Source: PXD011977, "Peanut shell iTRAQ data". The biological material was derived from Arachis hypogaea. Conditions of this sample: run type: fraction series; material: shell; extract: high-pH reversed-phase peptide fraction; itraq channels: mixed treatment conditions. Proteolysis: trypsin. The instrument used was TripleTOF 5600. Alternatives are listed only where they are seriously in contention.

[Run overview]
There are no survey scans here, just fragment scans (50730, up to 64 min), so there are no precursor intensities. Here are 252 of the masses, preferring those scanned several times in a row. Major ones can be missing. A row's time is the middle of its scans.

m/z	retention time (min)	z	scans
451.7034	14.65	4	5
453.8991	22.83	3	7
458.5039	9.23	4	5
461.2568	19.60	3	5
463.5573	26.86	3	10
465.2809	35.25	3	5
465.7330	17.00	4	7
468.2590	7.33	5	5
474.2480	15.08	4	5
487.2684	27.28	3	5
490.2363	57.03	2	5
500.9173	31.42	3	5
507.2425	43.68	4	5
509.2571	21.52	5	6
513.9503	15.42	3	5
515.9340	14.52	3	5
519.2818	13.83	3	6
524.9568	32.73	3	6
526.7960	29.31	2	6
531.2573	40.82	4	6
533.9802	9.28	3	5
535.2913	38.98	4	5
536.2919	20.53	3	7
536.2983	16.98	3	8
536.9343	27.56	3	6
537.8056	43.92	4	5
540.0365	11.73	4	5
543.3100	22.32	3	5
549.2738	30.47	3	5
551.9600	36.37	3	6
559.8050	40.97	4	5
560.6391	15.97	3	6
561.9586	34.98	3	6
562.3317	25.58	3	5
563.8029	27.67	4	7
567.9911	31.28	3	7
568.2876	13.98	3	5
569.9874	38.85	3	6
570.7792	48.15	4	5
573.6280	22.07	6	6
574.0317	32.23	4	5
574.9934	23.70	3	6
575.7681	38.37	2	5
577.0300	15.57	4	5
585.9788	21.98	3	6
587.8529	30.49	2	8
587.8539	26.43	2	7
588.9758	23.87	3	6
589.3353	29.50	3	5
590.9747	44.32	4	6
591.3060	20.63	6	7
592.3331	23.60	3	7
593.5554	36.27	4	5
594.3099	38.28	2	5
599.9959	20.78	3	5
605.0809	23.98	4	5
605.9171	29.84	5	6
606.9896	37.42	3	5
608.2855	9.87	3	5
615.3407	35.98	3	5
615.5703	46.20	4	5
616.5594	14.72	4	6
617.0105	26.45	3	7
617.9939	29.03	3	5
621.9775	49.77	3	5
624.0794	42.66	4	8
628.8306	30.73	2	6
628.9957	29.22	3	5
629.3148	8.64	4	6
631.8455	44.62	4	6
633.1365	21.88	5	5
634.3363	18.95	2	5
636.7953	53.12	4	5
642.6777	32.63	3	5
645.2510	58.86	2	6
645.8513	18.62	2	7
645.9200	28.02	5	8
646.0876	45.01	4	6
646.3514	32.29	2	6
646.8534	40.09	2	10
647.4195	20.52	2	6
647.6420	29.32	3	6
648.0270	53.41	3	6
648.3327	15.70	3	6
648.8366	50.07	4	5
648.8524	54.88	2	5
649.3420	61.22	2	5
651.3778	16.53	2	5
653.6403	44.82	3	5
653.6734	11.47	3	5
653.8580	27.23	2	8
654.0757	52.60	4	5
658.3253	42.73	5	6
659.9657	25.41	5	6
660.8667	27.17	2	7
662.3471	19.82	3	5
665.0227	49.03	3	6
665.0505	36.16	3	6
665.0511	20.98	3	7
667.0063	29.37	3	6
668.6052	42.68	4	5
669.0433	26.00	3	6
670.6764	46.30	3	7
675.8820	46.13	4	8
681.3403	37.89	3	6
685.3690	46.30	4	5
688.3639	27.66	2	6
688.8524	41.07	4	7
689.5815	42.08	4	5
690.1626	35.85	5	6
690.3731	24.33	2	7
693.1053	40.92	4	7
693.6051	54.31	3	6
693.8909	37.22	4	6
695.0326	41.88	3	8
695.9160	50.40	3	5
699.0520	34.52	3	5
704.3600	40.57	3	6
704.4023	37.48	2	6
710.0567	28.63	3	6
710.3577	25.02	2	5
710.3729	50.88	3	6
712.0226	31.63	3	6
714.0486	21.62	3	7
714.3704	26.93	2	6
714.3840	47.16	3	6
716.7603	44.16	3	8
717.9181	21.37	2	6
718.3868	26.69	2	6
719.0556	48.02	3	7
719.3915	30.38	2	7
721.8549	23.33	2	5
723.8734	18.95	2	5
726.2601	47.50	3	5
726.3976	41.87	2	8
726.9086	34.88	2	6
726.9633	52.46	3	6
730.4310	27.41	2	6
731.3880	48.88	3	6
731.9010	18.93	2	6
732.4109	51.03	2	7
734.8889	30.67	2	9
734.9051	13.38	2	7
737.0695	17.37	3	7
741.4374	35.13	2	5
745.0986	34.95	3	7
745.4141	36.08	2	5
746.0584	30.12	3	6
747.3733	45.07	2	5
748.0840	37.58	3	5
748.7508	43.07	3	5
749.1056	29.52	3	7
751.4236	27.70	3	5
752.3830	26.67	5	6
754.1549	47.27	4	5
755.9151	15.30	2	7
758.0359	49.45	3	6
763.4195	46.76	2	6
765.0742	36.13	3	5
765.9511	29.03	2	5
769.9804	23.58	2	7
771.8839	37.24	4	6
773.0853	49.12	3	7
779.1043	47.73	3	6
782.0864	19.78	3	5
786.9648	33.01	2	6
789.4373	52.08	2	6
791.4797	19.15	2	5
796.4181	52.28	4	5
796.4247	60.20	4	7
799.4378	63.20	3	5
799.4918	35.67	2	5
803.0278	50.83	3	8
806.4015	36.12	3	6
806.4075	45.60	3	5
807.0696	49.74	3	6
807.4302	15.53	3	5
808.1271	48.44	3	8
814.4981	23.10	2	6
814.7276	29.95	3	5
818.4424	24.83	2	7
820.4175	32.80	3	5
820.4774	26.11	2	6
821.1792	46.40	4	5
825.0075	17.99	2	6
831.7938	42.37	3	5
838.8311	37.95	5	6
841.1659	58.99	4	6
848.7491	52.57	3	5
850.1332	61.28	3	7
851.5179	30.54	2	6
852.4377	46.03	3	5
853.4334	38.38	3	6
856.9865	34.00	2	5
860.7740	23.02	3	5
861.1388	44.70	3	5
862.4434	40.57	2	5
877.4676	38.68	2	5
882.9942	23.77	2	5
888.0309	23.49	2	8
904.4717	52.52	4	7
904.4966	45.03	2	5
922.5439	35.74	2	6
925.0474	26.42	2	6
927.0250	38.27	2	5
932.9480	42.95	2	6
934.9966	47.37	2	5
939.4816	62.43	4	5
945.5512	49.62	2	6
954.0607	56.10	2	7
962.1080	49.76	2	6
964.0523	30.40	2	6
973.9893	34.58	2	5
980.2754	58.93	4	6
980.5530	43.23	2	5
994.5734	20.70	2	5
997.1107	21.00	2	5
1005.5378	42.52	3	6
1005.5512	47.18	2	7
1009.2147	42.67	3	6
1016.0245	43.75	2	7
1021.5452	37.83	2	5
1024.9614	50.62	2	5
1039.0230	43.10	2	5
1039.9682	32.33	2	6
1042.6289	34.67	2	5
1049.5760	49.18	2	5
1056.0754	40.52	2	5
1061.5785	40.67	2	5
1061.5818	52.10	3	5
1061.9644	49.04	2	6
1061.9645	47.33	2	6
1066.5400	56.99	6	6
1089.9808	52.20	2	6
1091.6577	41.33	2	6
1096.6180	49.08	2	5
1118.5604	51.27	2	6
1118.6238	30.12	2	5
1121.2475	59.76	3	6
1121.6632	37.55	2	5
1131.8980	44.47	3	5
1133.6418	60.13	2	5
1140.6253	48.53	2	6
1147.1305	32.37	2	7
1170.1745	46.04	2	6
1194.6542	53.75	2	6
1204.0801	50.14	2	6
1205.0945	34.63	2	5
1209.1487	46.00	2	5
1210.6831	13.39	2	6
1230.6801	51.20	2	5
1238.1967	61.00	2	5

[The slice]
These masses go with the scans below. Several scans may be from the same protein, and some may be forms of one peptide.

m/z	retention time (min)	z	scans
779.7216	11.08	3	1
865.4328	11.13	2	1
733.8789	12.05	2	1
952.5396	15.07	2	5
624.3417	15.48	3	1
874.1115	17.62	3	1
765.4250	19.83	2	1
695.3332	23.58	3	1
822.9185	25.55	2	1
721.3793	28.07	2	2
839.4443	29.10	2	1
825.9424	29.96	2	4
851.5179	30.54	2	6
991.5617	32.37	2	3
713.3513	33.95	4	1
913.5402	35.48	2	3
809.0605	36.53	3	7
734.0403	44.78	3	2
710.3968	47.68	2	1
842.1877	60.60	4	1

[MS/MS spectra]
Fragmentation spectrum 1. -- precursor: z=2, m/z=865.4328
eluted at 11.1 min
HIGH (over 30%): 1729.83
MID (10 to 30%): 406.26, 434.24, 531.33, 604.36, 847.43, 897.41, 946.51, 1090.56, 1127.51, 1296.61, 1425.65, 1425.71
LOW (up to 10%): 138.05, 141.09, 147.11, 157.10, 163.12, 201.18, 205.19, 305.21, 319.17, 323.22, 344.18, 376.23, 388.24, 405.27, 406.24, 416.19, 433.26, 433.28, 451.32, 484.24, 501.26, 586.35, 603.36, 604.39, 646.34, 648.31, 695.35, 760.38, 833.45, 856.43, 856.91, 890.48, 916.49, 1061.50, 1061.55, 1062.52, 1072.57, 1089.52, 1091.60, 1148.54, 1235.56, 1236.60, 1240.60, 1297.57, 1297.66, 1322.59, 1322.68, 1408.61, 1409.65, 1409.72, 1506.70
Best candidate: (+304.21)-QGITEGSGFDASTR
Match confidence: 0.90
From: Purple acid phosphatase (Ahy_A08g040208, A0A445BYH7)
Matched peaks:
434.24 y4
1296.61 b10
1127.51 y11
897.41 y9
433.28 b1
1240.60 y12
856.43 precursor-H2O²⁺
856.91 precursor-NH3²⁺
890.48 b6
586.35 b3-NH3
405.27 a1
344.18 int(ITE)

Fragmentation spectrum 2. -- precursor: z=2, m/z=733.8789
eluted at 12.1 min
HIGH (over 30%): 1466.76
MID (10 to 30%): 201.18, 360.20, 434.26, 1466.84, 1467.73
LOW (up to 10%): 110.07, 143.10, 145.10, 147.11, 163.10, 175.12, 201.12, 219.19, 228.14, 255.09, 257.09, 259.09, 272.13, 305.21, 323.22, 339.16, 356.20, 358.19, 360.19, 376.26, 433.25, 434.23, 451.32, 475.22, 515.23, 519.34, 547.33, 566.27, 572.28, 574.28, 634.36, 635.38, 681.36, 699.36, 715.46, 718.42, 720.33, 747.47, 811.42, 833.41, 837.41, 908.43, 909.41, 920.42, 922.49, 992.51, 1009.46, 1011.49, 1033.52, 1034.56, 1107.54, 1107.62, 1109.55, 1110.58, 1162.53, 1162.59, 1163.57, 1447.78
Best candidate: (+304.21)-ELSLSTGN(+0.98)AGGR
Match confidence: 0.98
From: Superoxide dismutase [Cu-Zn] (Ahy_A08g039384, A0A445BW45)
Matched peaks:
360.20 y4
434.26 b1
1033.52 y11
720.33 y8
175.12 y1
833.41 y9
515.23 y6-NH3
747.47 b4
519.34 a2
547.33 b2
475.22 y5

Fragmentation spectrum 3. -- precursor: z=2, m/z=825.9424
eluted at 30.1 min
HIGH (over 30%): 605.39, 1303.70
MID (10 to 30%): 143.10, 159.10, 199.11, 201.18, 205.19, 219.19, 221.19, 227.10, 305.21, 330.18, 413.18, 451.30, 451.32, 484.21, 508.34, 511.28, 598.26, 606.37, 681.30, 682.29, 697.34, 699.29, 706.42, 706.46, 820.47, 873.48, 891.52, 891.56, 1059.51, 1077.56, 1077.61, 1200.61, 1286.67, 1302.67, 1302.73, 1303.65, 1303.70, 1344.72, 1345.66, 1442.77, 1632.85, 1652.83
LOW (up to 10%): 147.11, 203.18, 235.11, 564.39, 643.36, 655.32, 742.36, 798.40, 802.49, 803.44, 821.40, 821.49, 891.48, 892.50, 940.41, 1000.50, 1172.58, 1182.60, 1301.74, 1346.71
Best candidate: FSIPEWANTPGK(+304.21)
Match confidence: 0.99
From: a variant or close relative of Uncharacterized protein (Ahy_B05g074259, A0A444YYC7)
Matched peaks:
605.39 y3
413.18 int(PEW)
1303.70 y9
451.32 y1
820.47 y5
330.18 b3-H2O
1077.61 y7
891.52 y6
1286.67 y9-NH3
484.21 int(PEWA)
598.26 int(PEWAN)
305.21 whole tag
508.34 y2
235.11 b2
742.36 b6-H2O
643.36 y9-H2O²⁺

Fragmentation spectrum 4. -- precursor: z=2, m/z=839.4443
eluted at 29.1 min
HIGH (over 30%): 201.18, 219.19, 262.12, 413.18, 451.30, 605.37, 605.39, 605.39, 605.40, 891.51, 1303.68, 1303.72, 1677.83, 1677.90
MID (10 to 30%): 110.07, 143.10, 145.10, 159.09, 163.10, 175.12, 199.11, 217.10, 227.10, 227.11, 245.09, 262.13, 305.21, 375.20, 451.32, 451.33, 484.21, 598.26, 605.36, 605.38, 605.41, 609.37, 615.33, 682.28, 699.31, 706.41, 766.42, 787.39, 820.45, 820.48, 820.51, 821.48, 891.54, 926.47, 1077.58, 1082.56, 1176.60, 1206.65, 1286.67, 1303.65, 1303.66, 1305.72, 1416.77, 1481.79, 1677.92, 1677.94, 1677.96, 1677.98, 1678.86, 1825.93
Best candidate: FNIPEWANTPGK(+304.21)
Match confidence: 0.99
From: Uncharacterized protein (Ahy_B05g074259, A0A444YYC7)
Matched peaks:
1303.68 y9
262.12 b2
891.51 y6
605.39 y3
413.18 int(PEW)
1286.67 y9-NH3
1416.77 y10
1077.58 y7
787.39 b6
598.26 int(PEWAN)
699.31 int(PEWANT)
820.48 y5
159.09 imm(W)
375.20 b3
245.09 b2-NH3
1206.65 y8
451.32 y1

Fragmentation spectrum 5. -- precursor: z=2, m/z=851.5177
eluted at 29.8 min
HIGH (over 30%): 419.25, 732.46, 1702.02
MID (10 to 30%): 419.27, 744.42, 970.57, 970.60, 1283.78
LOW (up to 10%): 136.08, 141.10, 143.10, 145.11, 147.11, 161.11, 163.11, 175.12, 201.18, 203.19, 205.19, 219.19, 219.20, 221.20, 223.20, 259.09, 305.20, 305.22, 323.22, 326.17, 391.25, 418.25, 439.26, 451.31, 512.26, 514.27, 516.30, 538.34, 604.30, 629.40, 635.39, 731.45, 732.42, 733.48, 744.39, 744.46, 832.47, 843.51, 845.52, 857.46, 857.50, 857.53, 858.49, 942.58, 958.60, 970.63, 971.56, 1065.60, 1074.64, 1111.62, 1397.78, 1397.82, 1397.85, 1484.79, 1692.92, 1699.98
Best candidate: (+304.21)-NPLDLLPPSK(+304.21)
Match confidence: 0.99
From: Elongation factor 1-gamma (Ahy_B02g058118, A0A445ADV8)
Matched peaks:
1702.02 precursor
732.46 y4
419.25 b1
970.60 b6
1283.78 y9
744.42 b4
635.39 y3
451.31 y1
857.50 b5
629.40 b3
958.60 y6
391.25 a1
845.52 y5
538.34 y2
516.30 b2

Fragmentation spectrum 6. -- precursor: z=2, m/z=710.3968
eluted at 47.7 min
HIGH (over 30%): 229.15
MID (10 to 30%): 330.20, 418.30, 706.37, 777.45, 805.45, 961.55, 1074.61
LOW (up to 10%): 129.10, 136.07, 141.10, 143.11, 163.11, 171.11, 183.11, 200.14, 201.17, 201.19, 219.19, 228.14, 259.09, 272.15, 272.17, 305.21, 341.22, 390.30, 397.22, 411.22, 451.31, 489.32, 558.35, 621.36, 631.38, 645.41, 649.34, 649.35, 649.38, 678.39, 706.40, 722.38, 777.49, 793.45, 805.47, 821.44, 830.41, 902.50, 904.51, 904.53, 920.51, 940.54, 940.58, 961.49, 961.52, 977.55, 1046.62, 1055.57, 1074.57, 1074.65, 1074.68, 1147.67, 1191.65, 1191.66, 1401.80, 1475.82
Best candidate: (+304.21)-LAC(+57.02)GVVGLTPE
Match confidence: 0.98
From: Superoxide dismutase [Cu-Zn] (Ahy_A08g039384, A0A445BW45)
Matched peaks:
418.30 b1
961.55 b7
1074.61 b8
777.45 a5
805.45 b5
706.37 b4
489.32 b2
904.53 b6
305.21 whole tag
678.39 a4
390.30 a1
621.36 a3
649.35 b3

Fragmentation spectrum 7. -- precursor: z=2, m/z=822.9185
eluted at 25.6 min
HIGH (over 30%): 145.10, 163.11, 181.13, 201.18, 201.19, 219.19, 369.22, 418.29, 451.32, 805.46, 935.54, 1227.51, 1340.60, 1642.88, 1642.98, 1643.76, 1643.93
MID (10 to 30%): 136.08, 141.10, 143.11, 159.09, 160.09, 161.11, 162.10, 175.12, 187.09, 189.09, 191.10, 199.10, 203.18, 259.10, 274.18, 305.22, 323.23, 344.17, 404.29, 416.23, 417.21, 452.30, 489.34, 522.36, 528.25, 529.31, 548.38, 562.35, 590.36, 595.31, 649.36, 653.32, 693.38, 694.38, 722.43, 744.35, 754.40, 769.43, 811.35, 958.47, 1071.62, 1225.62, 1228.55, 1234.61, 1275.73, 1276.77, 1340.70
Best candidate: (+304.21)-LAMVDEEGSAYR
Match confidence: 0.90
From: UDP-glycosyltransferases domain-containing protein (Ahy_A10g050770, A0A445BAG5)
Matched peaks:
418.29 b1
1227.51 y11
175.12 y1
489.34 b2
136.08 imm(Y)
811.35 y7

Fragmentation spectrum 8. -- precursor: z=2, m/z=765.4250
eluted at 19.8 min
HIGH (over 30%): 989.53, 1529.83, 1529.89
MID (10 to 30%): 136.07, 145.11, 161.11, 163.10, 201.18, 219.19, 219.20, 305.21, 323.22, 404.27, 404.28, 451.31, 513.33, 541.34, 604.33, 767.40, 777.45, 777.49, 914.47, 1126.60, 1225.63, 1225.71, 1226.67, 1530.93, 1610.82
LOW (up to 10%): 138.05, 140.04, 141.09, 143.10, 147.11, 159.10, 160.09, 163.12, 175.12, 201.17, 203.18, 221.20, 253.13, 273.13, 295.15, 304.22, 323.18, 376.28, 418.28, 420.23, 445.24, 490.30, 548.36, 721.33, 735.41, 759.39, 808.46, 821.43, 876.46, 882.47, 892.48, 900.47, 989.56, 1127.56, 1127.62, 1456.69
Best candidate: (+304.21)-VHPDFLVVGSR
Match confidence: 0.90
From: UspA domain-containing protein (Ahy_A05g023440, A0A444YZ56)
Matched peaks:
989.53 y9
1126.60 y10
541.34 b2
404.28 b1
735.41 b4-H2O
376.28 a1
882.47 b5-H2O
892.48 y8
175.12 y1

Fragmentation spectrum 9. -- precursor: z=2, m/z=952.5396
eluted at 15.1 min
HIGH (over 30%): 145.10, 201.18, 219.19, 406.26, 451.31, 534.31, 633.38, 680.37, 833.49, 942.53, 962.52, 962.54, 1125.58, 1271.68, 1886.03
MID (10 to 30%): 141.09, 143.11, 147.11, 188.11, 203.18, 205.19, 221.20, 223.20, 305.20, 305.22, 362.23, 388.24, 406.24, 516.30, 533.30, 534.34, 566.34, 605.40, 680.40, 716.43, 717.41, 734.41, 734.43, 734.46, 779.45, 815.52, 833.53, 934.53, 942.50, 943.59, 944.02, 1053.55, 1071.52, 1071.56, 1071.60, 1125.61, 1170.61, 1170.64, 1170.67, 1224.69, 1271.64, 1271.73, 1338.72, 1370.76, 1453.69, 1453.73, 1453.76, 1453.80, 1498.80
Best candidate: (+304.21)-TQVTVEYVNDK(+304.21)
Match confidence: 0.99
From: S-adenosylmethionine synthase (Ahy_A01g000520, A0A445EKE3)
Matched peaks:
451.31 y1
633.38 b3
534.31 b2
1271.68 y8
962.54 b6
406.26 b1
833.49 b5
942.53 y5
1453.73 b10
605.40 a3
1224.69 b8
1125.61 b7
779.45 y4
1498.80 y10
566.34 y2
1338.72 b9
944.02 precursor-NH3²⁺
1071.56 y6
716.43 b4-H2O
1370.76 y9
516.30 b2-H2O
1053.55 y6-H2O
680.40 y3
717.41 b4-NH3
1170.64 y7
734.43 b4

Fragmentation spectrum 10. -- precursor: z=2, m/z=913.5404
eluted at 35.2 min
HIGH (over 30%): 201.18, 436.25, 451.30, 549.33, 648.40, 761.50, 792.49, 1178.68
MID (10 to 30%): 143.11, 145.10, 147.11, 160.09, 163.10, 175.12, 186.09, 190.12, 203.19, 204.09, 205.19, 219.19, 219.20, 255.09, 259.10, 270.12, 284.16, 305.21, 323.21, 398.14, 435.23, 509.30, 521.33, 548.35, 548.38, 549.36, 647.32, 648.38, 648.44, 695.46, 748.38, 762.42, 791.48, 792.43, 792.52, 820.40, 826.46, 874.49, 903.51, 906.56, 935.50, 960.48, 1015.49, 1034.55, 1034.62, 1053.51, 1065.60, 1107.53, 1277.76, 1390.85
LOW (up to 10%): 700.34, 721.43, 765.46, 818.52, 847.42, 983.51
Best candidate: (+304.21)-MLVIGSEPPFK(+304.21)
Match confidence: 0.98
From: Elongation factor 1-gamma (Ahy_B02g058118, A0A445ADV8)
Matched peaks:
792.49 y4
549.33 b2
648.40 b3
436.25 b1
1178.68 y8
761.50 b4
1065.60 y7
1277.76 y9
521.33 a2
903.51 y5-H2O
1390.85 y10
695.46 y3
818.52 b5

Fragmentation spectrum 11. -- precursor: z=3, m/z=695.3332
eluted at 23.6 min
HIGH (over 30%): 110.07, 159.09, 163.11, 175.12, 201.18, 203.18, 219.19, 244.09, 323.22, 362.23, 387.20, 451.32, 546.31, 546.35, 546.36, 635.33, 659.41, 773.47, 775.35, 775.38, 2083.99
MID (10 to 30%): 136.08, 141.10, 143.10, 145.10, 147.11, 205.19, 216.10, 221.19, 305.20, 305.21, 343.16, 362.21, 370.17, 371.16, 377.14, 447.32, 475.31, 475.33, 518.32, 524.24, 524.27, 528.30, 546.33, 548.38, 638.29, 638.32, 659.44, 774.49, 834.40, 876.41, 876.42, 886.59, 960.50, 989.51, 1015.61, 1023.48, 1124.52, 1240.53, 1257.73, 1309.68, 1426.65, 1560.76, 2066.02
Best candidate: (+304.21)-GPSIWDTFTHNHPDR
Match confidence: 0.99
From: Beta-glucosidase (Ahy_A08g040698, A0A445C024)
Matched peaks:
175.12 y1
659.41 b4
159.09 imm(W)
387.20 y3
110.07 imm(H)
362.23 b1
775.35 y6
546.33 b3
1560.76 b11
528.30 b3-H2O
960.50 b6
638.29 y5
1124.52 y9
305.21 whole tag
1023.48 y8
370.17 y3-NH3
518.32 a3
876.41 y7
1309.68 b9

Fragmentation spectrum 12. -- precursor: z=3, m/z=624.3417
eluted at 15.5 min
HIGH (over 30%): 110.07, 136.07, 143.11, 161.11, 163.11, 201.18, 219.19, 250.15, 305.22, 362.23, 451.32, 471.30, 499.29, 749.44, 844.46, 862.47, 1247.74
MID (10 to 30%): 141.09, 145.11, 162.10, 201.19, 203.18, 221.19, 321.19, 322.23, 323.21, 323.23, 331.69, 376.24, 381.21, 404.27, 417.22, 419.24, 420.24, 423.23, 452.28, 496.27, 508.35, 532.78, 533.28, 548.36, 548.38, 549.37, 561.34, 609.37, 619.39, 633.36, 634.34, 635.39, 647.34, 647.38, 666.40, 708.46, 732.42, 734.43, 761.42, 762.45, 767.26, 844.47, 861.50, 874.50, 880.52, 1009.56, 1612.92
Best candidate: (+304.21)-GHYVTFINSPK(+304.21)
Match confidence: 0.99
From: a variant or close relative of UDP-glycosyltransferases domain-containing protein (Ahy_A10g050770, A0A445BAG5)
Matched peaks:
451.32 y1
499.29 b2
844.46 b5-H2O
110.07 imm(H)
136.07 imm(Y)
471.30 a2
362.23 b1
749.44 y4
250.15 b2²⁺
862.47 b5
635.39 y3
548.38 y2
381.21 b4²⁺
732.42 y4-NH3
331.69 b3²⁺
761.42 b4
496.27 b6-H2O²⁺

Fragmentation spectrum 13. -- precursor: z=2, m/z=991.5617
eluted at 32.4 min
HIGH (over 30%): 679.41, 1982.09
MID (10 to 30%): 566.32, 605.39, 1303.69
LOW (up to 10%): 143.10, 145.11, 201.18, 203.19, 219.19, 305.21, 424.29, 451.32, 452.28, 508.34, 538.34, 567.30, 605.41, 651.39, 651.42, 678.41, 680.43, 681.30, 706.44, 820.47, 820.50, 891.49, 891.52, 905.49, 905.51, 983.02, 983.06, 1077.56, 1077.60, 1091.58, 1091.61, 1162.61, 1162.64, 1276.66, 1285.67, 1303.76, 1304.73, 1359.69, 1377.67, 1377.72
Against scan 4, this peptide measures about 304.23 Da heavier. Recurring here: that scan's y1, y3, y5, y6, y7 and y9.
Best candidate: (+304.21)-FNIPEWANTPGK(+304.21)
Match confidence: 0.99
From: Uncharacterized protein (Ahy_B05g074259, A0A444YYC7)
Matched peaks:
1982.09 precursor
679.41 b3
1303.69 y9
566.32 b2
605.39 y3
452.28 b1
651.42 a3
706.44 y4
983.02 precursor-NH3²⁺
1162.61 b7
305.21 whole tag
451.32 y1
820.47 y5
905.51 b5
1276.66 b8
1377.72 b9
891.52 y6
424.29 a1
1091.58 b6
1285.67 y9-H2O
508.34 y2
538.34 a2
1077.60 y7
1359.69 b9-H2O

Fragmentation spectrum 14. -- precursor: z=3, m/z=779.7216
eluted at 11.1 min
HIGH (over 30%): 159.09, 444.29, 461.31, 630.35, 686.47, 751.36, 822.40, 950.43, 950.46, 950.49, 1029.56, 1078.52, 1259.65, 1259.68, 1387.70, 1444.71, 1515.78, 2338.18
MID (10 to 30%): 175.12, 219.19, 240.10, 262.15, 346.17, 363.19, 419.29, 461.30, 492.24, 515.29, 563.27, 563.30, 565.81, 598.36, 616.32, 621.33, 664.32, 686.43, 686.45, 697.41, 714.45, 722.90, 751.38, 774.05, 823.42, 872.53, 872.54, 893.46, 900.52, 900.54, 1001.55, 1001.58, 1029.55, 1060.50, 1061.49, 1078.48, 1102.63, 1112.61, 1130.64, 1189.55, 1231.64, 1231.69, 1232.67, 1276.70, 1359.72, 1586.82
Best candidate: (+304.21)-RPGVWETEQGAASTAETSR
Match confidence: 0.99
From: UBX domain-containing protein (Ahy_B01g051441, A0A445ALV1)
Matched peaks:
950.46 y10
822.40 y8
751.36 y7
1515.78 b11
1078.52 y11
461.31 b1
1259.68 b8
159.09 imm(W)
1061.49 y11-NH3
515.29 b6²⁺
1130.64 b7
714.45 b4
664.32 y6
175.12 y1
872.54 a5
1586.82 b12
565.81 b7²⁺
621.33 b8-H2O²⁺
563.27 y5
492.24 y4
1189.55 y12-H2O
262.15 y2
363.19 y3
346.17 y3-NH3
774.05 precursor-NH3³⁺
1060.50 y11-H2O
598.36 b3-NH3
1112.61 b7-H2O
1102.63 a7
900.54 b5

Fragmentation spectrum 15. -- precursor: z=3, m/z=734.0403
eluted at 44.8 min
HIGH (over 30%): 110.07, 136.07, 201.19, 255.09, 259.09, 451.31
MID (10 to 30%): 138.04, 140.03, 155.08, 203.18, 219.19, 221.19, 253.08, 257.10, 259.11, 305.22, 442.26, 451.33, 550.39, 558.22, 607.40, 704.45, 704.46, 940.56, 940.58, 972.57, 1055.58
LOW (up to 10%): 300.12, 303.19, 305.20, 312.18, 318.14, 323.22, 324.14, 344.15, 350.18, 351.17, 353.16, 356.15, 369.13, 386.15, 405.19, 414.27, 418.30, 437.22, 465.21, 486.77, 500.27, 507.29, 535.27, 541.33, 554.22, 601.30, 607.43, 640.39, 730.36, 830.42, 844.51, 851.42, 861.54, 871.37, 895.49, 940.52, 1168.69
Best candidate: no confident match

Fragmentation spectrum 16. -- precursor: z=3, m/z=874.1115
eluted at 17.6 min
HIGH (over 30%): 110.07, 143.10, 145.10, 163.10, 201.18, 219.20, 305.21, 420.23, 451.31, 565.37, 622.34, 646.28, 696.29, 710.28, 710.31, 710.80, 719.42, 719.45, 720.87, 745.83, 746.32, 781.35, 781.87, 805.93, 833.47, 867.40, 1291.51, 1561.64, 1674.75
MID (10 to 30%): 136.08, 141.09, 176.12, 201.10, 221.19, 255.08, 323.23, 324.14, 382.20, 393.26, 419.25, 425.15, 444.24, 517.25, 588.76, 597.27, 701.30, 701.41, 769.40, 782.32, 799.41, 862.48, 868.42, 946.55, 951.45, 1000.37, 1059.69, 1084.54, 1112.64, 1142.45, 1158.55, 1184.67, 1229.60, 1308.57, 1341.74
Best candidate: (+304.21)-DFGGADHGDDQAALLNPGNK(+304.21)
Match confidence: 0.99
From: Purple acid phosphatase (Ahy_A08g040208, A0A445BYH7)
Matched peaks:
719.45 y4
745.83 b12²⁺
867.40 b6
710.31 b11²⁺
781.35 b13²⁺
833.47 y5
646.28 b10²⁺
1674.75 b14
110.07 imm(H)
451.31 y1
565.37 y2
868.42 precursor-NH3³⁺
946.55 y6
951.45 b16²⁺
588.76 b9²⁺
701.30 b11-H2O²⁺
1184.67 y9-NH3

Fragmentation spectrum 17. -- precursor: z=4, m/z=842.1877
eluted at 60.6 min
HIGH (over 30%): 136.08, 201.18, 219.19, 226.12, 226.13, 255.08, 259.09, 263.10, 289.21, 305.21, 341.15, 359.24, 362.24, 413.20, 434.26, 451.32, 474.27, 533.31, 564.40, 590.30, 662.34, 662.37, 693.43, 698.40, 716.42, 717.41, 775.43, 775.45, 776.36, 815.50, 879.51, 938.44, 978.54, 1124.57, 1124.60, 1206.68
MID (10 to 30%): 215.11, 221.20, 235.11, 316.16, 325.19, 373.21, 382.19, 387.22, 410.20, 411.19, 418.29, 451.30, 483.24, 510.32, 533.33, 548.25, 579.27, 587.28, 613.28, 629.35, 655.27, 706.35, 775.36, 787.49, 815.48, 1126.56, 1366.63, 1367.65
Best candidate: (+304.21)-IDEIFSDPQVFDFFANPTVDAELK(+304.21)
Match confidence: 0.90
From: ATP synthase delta chain (Ahy_B01g054294, A0A445ATN6)
Matched peaks:
662.37 b3
451.32 y1
1124.57 b7
775.45 b4
879.51 y5
305.21 whole tag
564.40 y2
693.43 y3
533.33 b2
Apparently also in the isolation window: (+304.21)-GPLGSVYLDGIDFDIEGGSNLYWDDLAR, charge 4, m/z 841.18; its peaks: y3 359.24, y4 474.27, b5 716.42, y12 1366.63

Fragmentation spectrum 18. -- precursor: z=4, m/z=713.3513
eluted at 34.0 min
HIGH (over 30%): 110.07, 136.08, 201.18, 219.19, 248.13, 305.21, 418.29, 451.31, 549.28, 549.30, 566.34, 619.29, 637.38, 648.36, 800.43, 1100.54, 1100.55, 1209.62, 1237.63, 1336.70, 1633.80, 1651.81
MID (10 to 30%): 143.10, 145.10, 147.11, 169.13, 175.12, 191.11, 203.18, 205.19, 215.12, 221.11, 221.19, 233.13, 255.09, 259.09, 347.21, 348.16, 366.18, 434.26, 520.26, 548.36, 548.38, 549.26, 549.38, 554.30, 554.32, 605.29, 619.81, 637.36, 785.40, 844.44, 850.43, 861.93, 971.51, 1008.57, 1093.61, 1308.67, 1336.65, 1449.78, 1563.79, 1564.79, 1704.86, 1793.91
Best candidate: (+304.21)-EDVHSVEHVLDSAAQEYADK(+304.21)
Match confidence: 0.99
From: V-type proton ATPase subunit E (Ahy_B09g095480, A0A444XE77)
Matched peaks:
451.31 y1
136.08 imm(Y)
549.28 b2
637.38 y3
110.07 imm(H)
1237.63 b8
566.34 y2
1633.80 b12-H2O
1100.55 b7
648.36 b3
1209.62 a8
1336.70 b9
1651.81 b12
1704.86 b13-H2O
1793.91 b14
1564.79 b11
971.51 b6
861.93 b13²⁺
1449.78 b10
434.26 b1
785.40 b4
520.26 y6-H2O²⁺

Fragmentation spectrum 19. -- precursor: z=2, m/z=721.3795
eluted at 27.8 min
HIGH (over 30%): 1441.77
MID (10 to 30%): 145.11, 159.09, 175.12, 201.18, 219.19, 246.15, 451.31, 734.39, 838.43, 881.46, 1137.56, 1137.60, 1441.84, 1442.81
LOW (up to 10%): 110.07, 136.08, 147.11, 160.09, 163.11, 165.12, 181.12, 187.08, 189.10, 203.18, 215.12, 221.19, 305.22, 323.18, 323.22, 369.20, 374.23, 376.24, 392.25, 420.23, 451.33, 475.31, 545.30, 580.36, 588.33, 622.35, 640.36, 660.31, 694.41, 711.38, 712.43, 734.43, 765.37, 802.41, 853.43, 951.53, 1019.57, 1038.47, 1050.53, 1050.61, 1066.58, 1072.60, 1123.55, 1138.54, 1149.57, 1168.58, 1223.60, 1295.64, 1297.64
Best candidate: (+304.21)-STFAWGLEAR
Match confidence: 0.90
From: Asparagine synthetase [glutamine-hydrolyzing] (Ahy_A07g032414, A0A444YB10)
Matched peaks:
1441.77 precursor
175.12 y1
246.15 y2
159.09 imm(W)
802.41 y7
622.35 b3-H2O
545.30 y5
1050.53 y9
640.36 b3

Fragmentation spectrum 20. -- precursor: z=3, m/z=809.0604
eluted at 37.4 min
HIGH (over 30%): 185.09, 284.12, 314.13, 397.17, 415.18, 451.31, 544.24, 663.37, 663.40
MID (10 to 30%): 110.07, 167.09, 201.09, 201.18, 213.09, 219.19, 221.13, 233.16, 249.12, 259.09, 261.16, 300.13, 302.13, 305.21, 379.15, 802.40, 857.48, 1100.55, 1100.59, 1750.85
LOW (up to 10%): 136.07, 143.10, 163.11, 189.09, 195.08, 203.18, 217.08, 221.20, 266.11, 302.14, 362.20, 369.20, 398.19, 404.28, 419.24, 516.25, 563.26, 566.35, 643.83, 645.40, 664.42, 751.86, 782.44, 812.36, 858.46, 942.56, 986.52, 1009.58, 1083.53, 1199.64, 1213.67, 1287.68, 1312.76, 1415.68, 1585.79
Best candidate: (+42.01)-AAETFLFTSESVNEGHPDK(+304.21)
Match confidence: 0.99
From: S-adenosylmethionine synthase (Ahy_A01g000520, A0A445EKE3)
Matched peaks:
397.17 b4-H2O
663.40 y3
544.24 b5-H2O
451.31 y1
314.13 b3
185.09 b2
415.18 b4
201.09 int(AE)
213.09 int(PD)
1750.85 y13
110.07 imm(H)
1100.55 y7
233.16 int(FL-CO)
221.13 int(TF-CO)
857.48 y5
249.12 int(TF)
261.16 int(FL)
802.40 y12²⁺
643.83 y9²⁺
751.86 y11²⁺
566.35 y2
782.44 y4-H2O
217.08 int(SE)
986.52 y6
1415.68 y10
1199.64 y8
1083.53 y7-NH3
1585.79 y12-H2O

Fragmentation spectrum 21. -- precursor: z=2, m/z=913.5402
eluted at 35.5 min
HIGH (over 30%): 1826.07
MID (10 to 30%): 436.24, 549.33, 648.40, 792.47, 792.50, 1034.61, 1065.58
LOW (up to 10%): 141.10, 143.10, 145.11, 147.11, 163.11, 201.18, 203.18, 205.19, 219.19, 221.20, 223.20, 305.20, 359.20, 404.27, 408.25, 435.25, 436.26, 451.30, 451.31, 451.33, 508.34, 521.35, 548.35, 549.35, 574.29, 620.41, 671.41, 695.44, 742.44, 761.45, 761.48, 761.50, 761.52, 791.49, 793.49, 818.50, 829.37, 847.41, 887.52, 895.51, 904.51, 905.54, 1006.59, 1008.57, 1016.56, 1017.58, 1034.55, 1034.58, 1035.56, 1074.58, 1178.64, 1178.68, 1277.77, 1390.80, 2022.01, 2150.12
Same precursor as scan 10 and at about the same time. Recurring here: that scan's b2, b3, b4, y4, y7 and y8.
Best candidate: (+304.21)-MLVIGSEPPFK(+304.21)
Match confidence: 0.99
From: Elongation factor 1-gamma (Ahy_B02g058118, A0A445ADV8)
Matched peaks:
648.40 b3
549.33 b2
792.50 y4
1065.58 y7
451.31 y1
1390.80 y10
1178.68 y8
818.50 b5
905.54 b6
1034.58 b7
761.50 b4
620.41 a3
695.44 y3
408.25 a1
1008.57 y6
1016.56 b7-H2O
521.35 a2
887.52 b6-H2O
904.51 y5-NH3
1006.59 a7

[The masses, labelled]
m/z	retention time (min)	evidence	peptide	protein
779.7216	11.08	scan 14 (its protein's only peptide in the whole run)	(+304.21)-RPGVWETEQGAASTAETSR	UBX domain-containing protein (A0A445ALV1) (rests on one peptide)
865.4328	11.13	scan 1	(+304.21)-QGITEGSGFDASTR	Purple acid phosphatase (A0A445BYH7)
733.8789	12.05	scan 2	(+304.21)-ELSLSTGN(+0.98)AGGR	Superoxide dismutase [Cu-Zn] (A0A445BW45)
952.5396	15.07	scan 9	(+304.21)-TQVTVEYVNDK(+304.21)	S-adenosylmethionine synthase (A0A445EKE3)
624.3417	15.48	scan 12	(+304.21)-GHYVTFINSPK(+304.21)	a variant or close relative of UDP-glycosyltransferases domain-containing protein (A0A445BAG5)
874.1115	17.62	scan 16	(+304.21)-DFGGADHGDDQAALLNPGNK(+304.21)	Purple acid phosphatase (A0A445BYH7)
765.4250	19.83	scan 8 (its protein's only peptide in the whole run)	(+304.21)-VHPDFLVVGSR	UspA domain-containing protein (A0A444YZ56) (rests on one peptide)
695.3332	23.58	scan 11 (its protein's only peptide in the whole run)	(+304.21)-GPSIWDTFTHNHPDR	Beta-glucosidase (A0A445C024) (rests on one peptide)
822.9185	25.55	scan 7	(+304.21)-LAMVDEEGSAYR	UDP-glycosyltransferases domain-containing protein (A0A445BAG5)
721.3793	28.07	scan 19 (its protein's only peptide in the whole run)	(+304.21)-STFAWGLEAR	Asparagine synthetase [glutamine-hydrolyzing] (A0A444YB10) (rests on one peptide)
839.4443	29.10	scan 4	FNIPEWANTPGK(+304.21)	Uncharacterized protein (A0A444YYC7)
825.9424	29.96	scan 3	FSIPEWANTPGK(+304.21)	a variant or close relative of Uncharacterized protein (A0A444YYC7)
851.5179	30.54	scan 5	(+304.21)-NPLDLLPPSK(+304.21)	Elongation factor 1-gamma (A0A445ADV8)
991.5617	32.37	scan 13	(+304.21)-FNIPEWANTPGK(+304.21)	Uncharacterized protein (A0A444YYC7)
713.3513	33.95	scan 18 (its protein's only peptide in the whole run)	(+304.21)-EDVHSVEHVLDSAAQEYADK(+304.21)	V-type proton ATPase subunit E (A0A444XE77) (rests on one peptide)
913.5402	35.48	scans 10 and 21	(+304.21)-MLVIGSEPPFK(+304.21)	Elongation factor 1-gamma (A0A445ADV8)
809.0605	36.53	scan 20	(+42.01)-AAETFLFTSESVNEGHPDK(+304.21)	S-adenosylmethionine synthase (A0A445EKE3)
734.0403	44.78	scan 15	not assigned	-
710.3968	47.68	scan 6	(+304.21)-LAC(+57.02)GVVGLTPE	Superoxide dismutase [Cu-Zn] (A0A445BW45)
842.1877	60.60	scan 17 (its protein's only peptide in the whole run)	(+304.21)-IDEIFSDPQVFDFFANPTVDAELK(+304.21)	ATP synthase delta chain (A0A445ATN6) (rests on one peptide)

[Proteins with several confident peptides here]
- Scans 1 and 16: 2 peptides of Purple acid phosphatase (Ahy_A08g040208, A0A445BYH7). These scans cover residues 865-884 and 1095-1108 of its 1864 residues.
- Scans 2 and 6: 2 peptides of Superoxide dismutase [Cu-Zn] (Ahy_A08g039384, A0A445BW45). These scans cover residues 169-191 of its 191 residues.
- Scans 3, 4 and 13: 2 peptides of Uncharacterized protein (Ahy_B05g074259, A0A444YYC7) or of its close relatives.
- Scans 5, 10 and 21: 2 peptides of Elongation factor 1-gamma (Ahy_B02g058118, A0A445ADV8). These scans cover residues 231-240 and 315-325 of its 389 residues.
- Scans 7 and 12: 2 peptides of UDP-glycosyltransferases domain-containing protein (Ahy_A10g050770, A0A445BAG5) or of its close relatives.
- Scans 9 and 20: 2 peptides of S-adenosylmethionine synthase (Ahy_A01g000520, A0A445EKE3). These scans cover residues 2-20 and 172-182 of its 244 residues.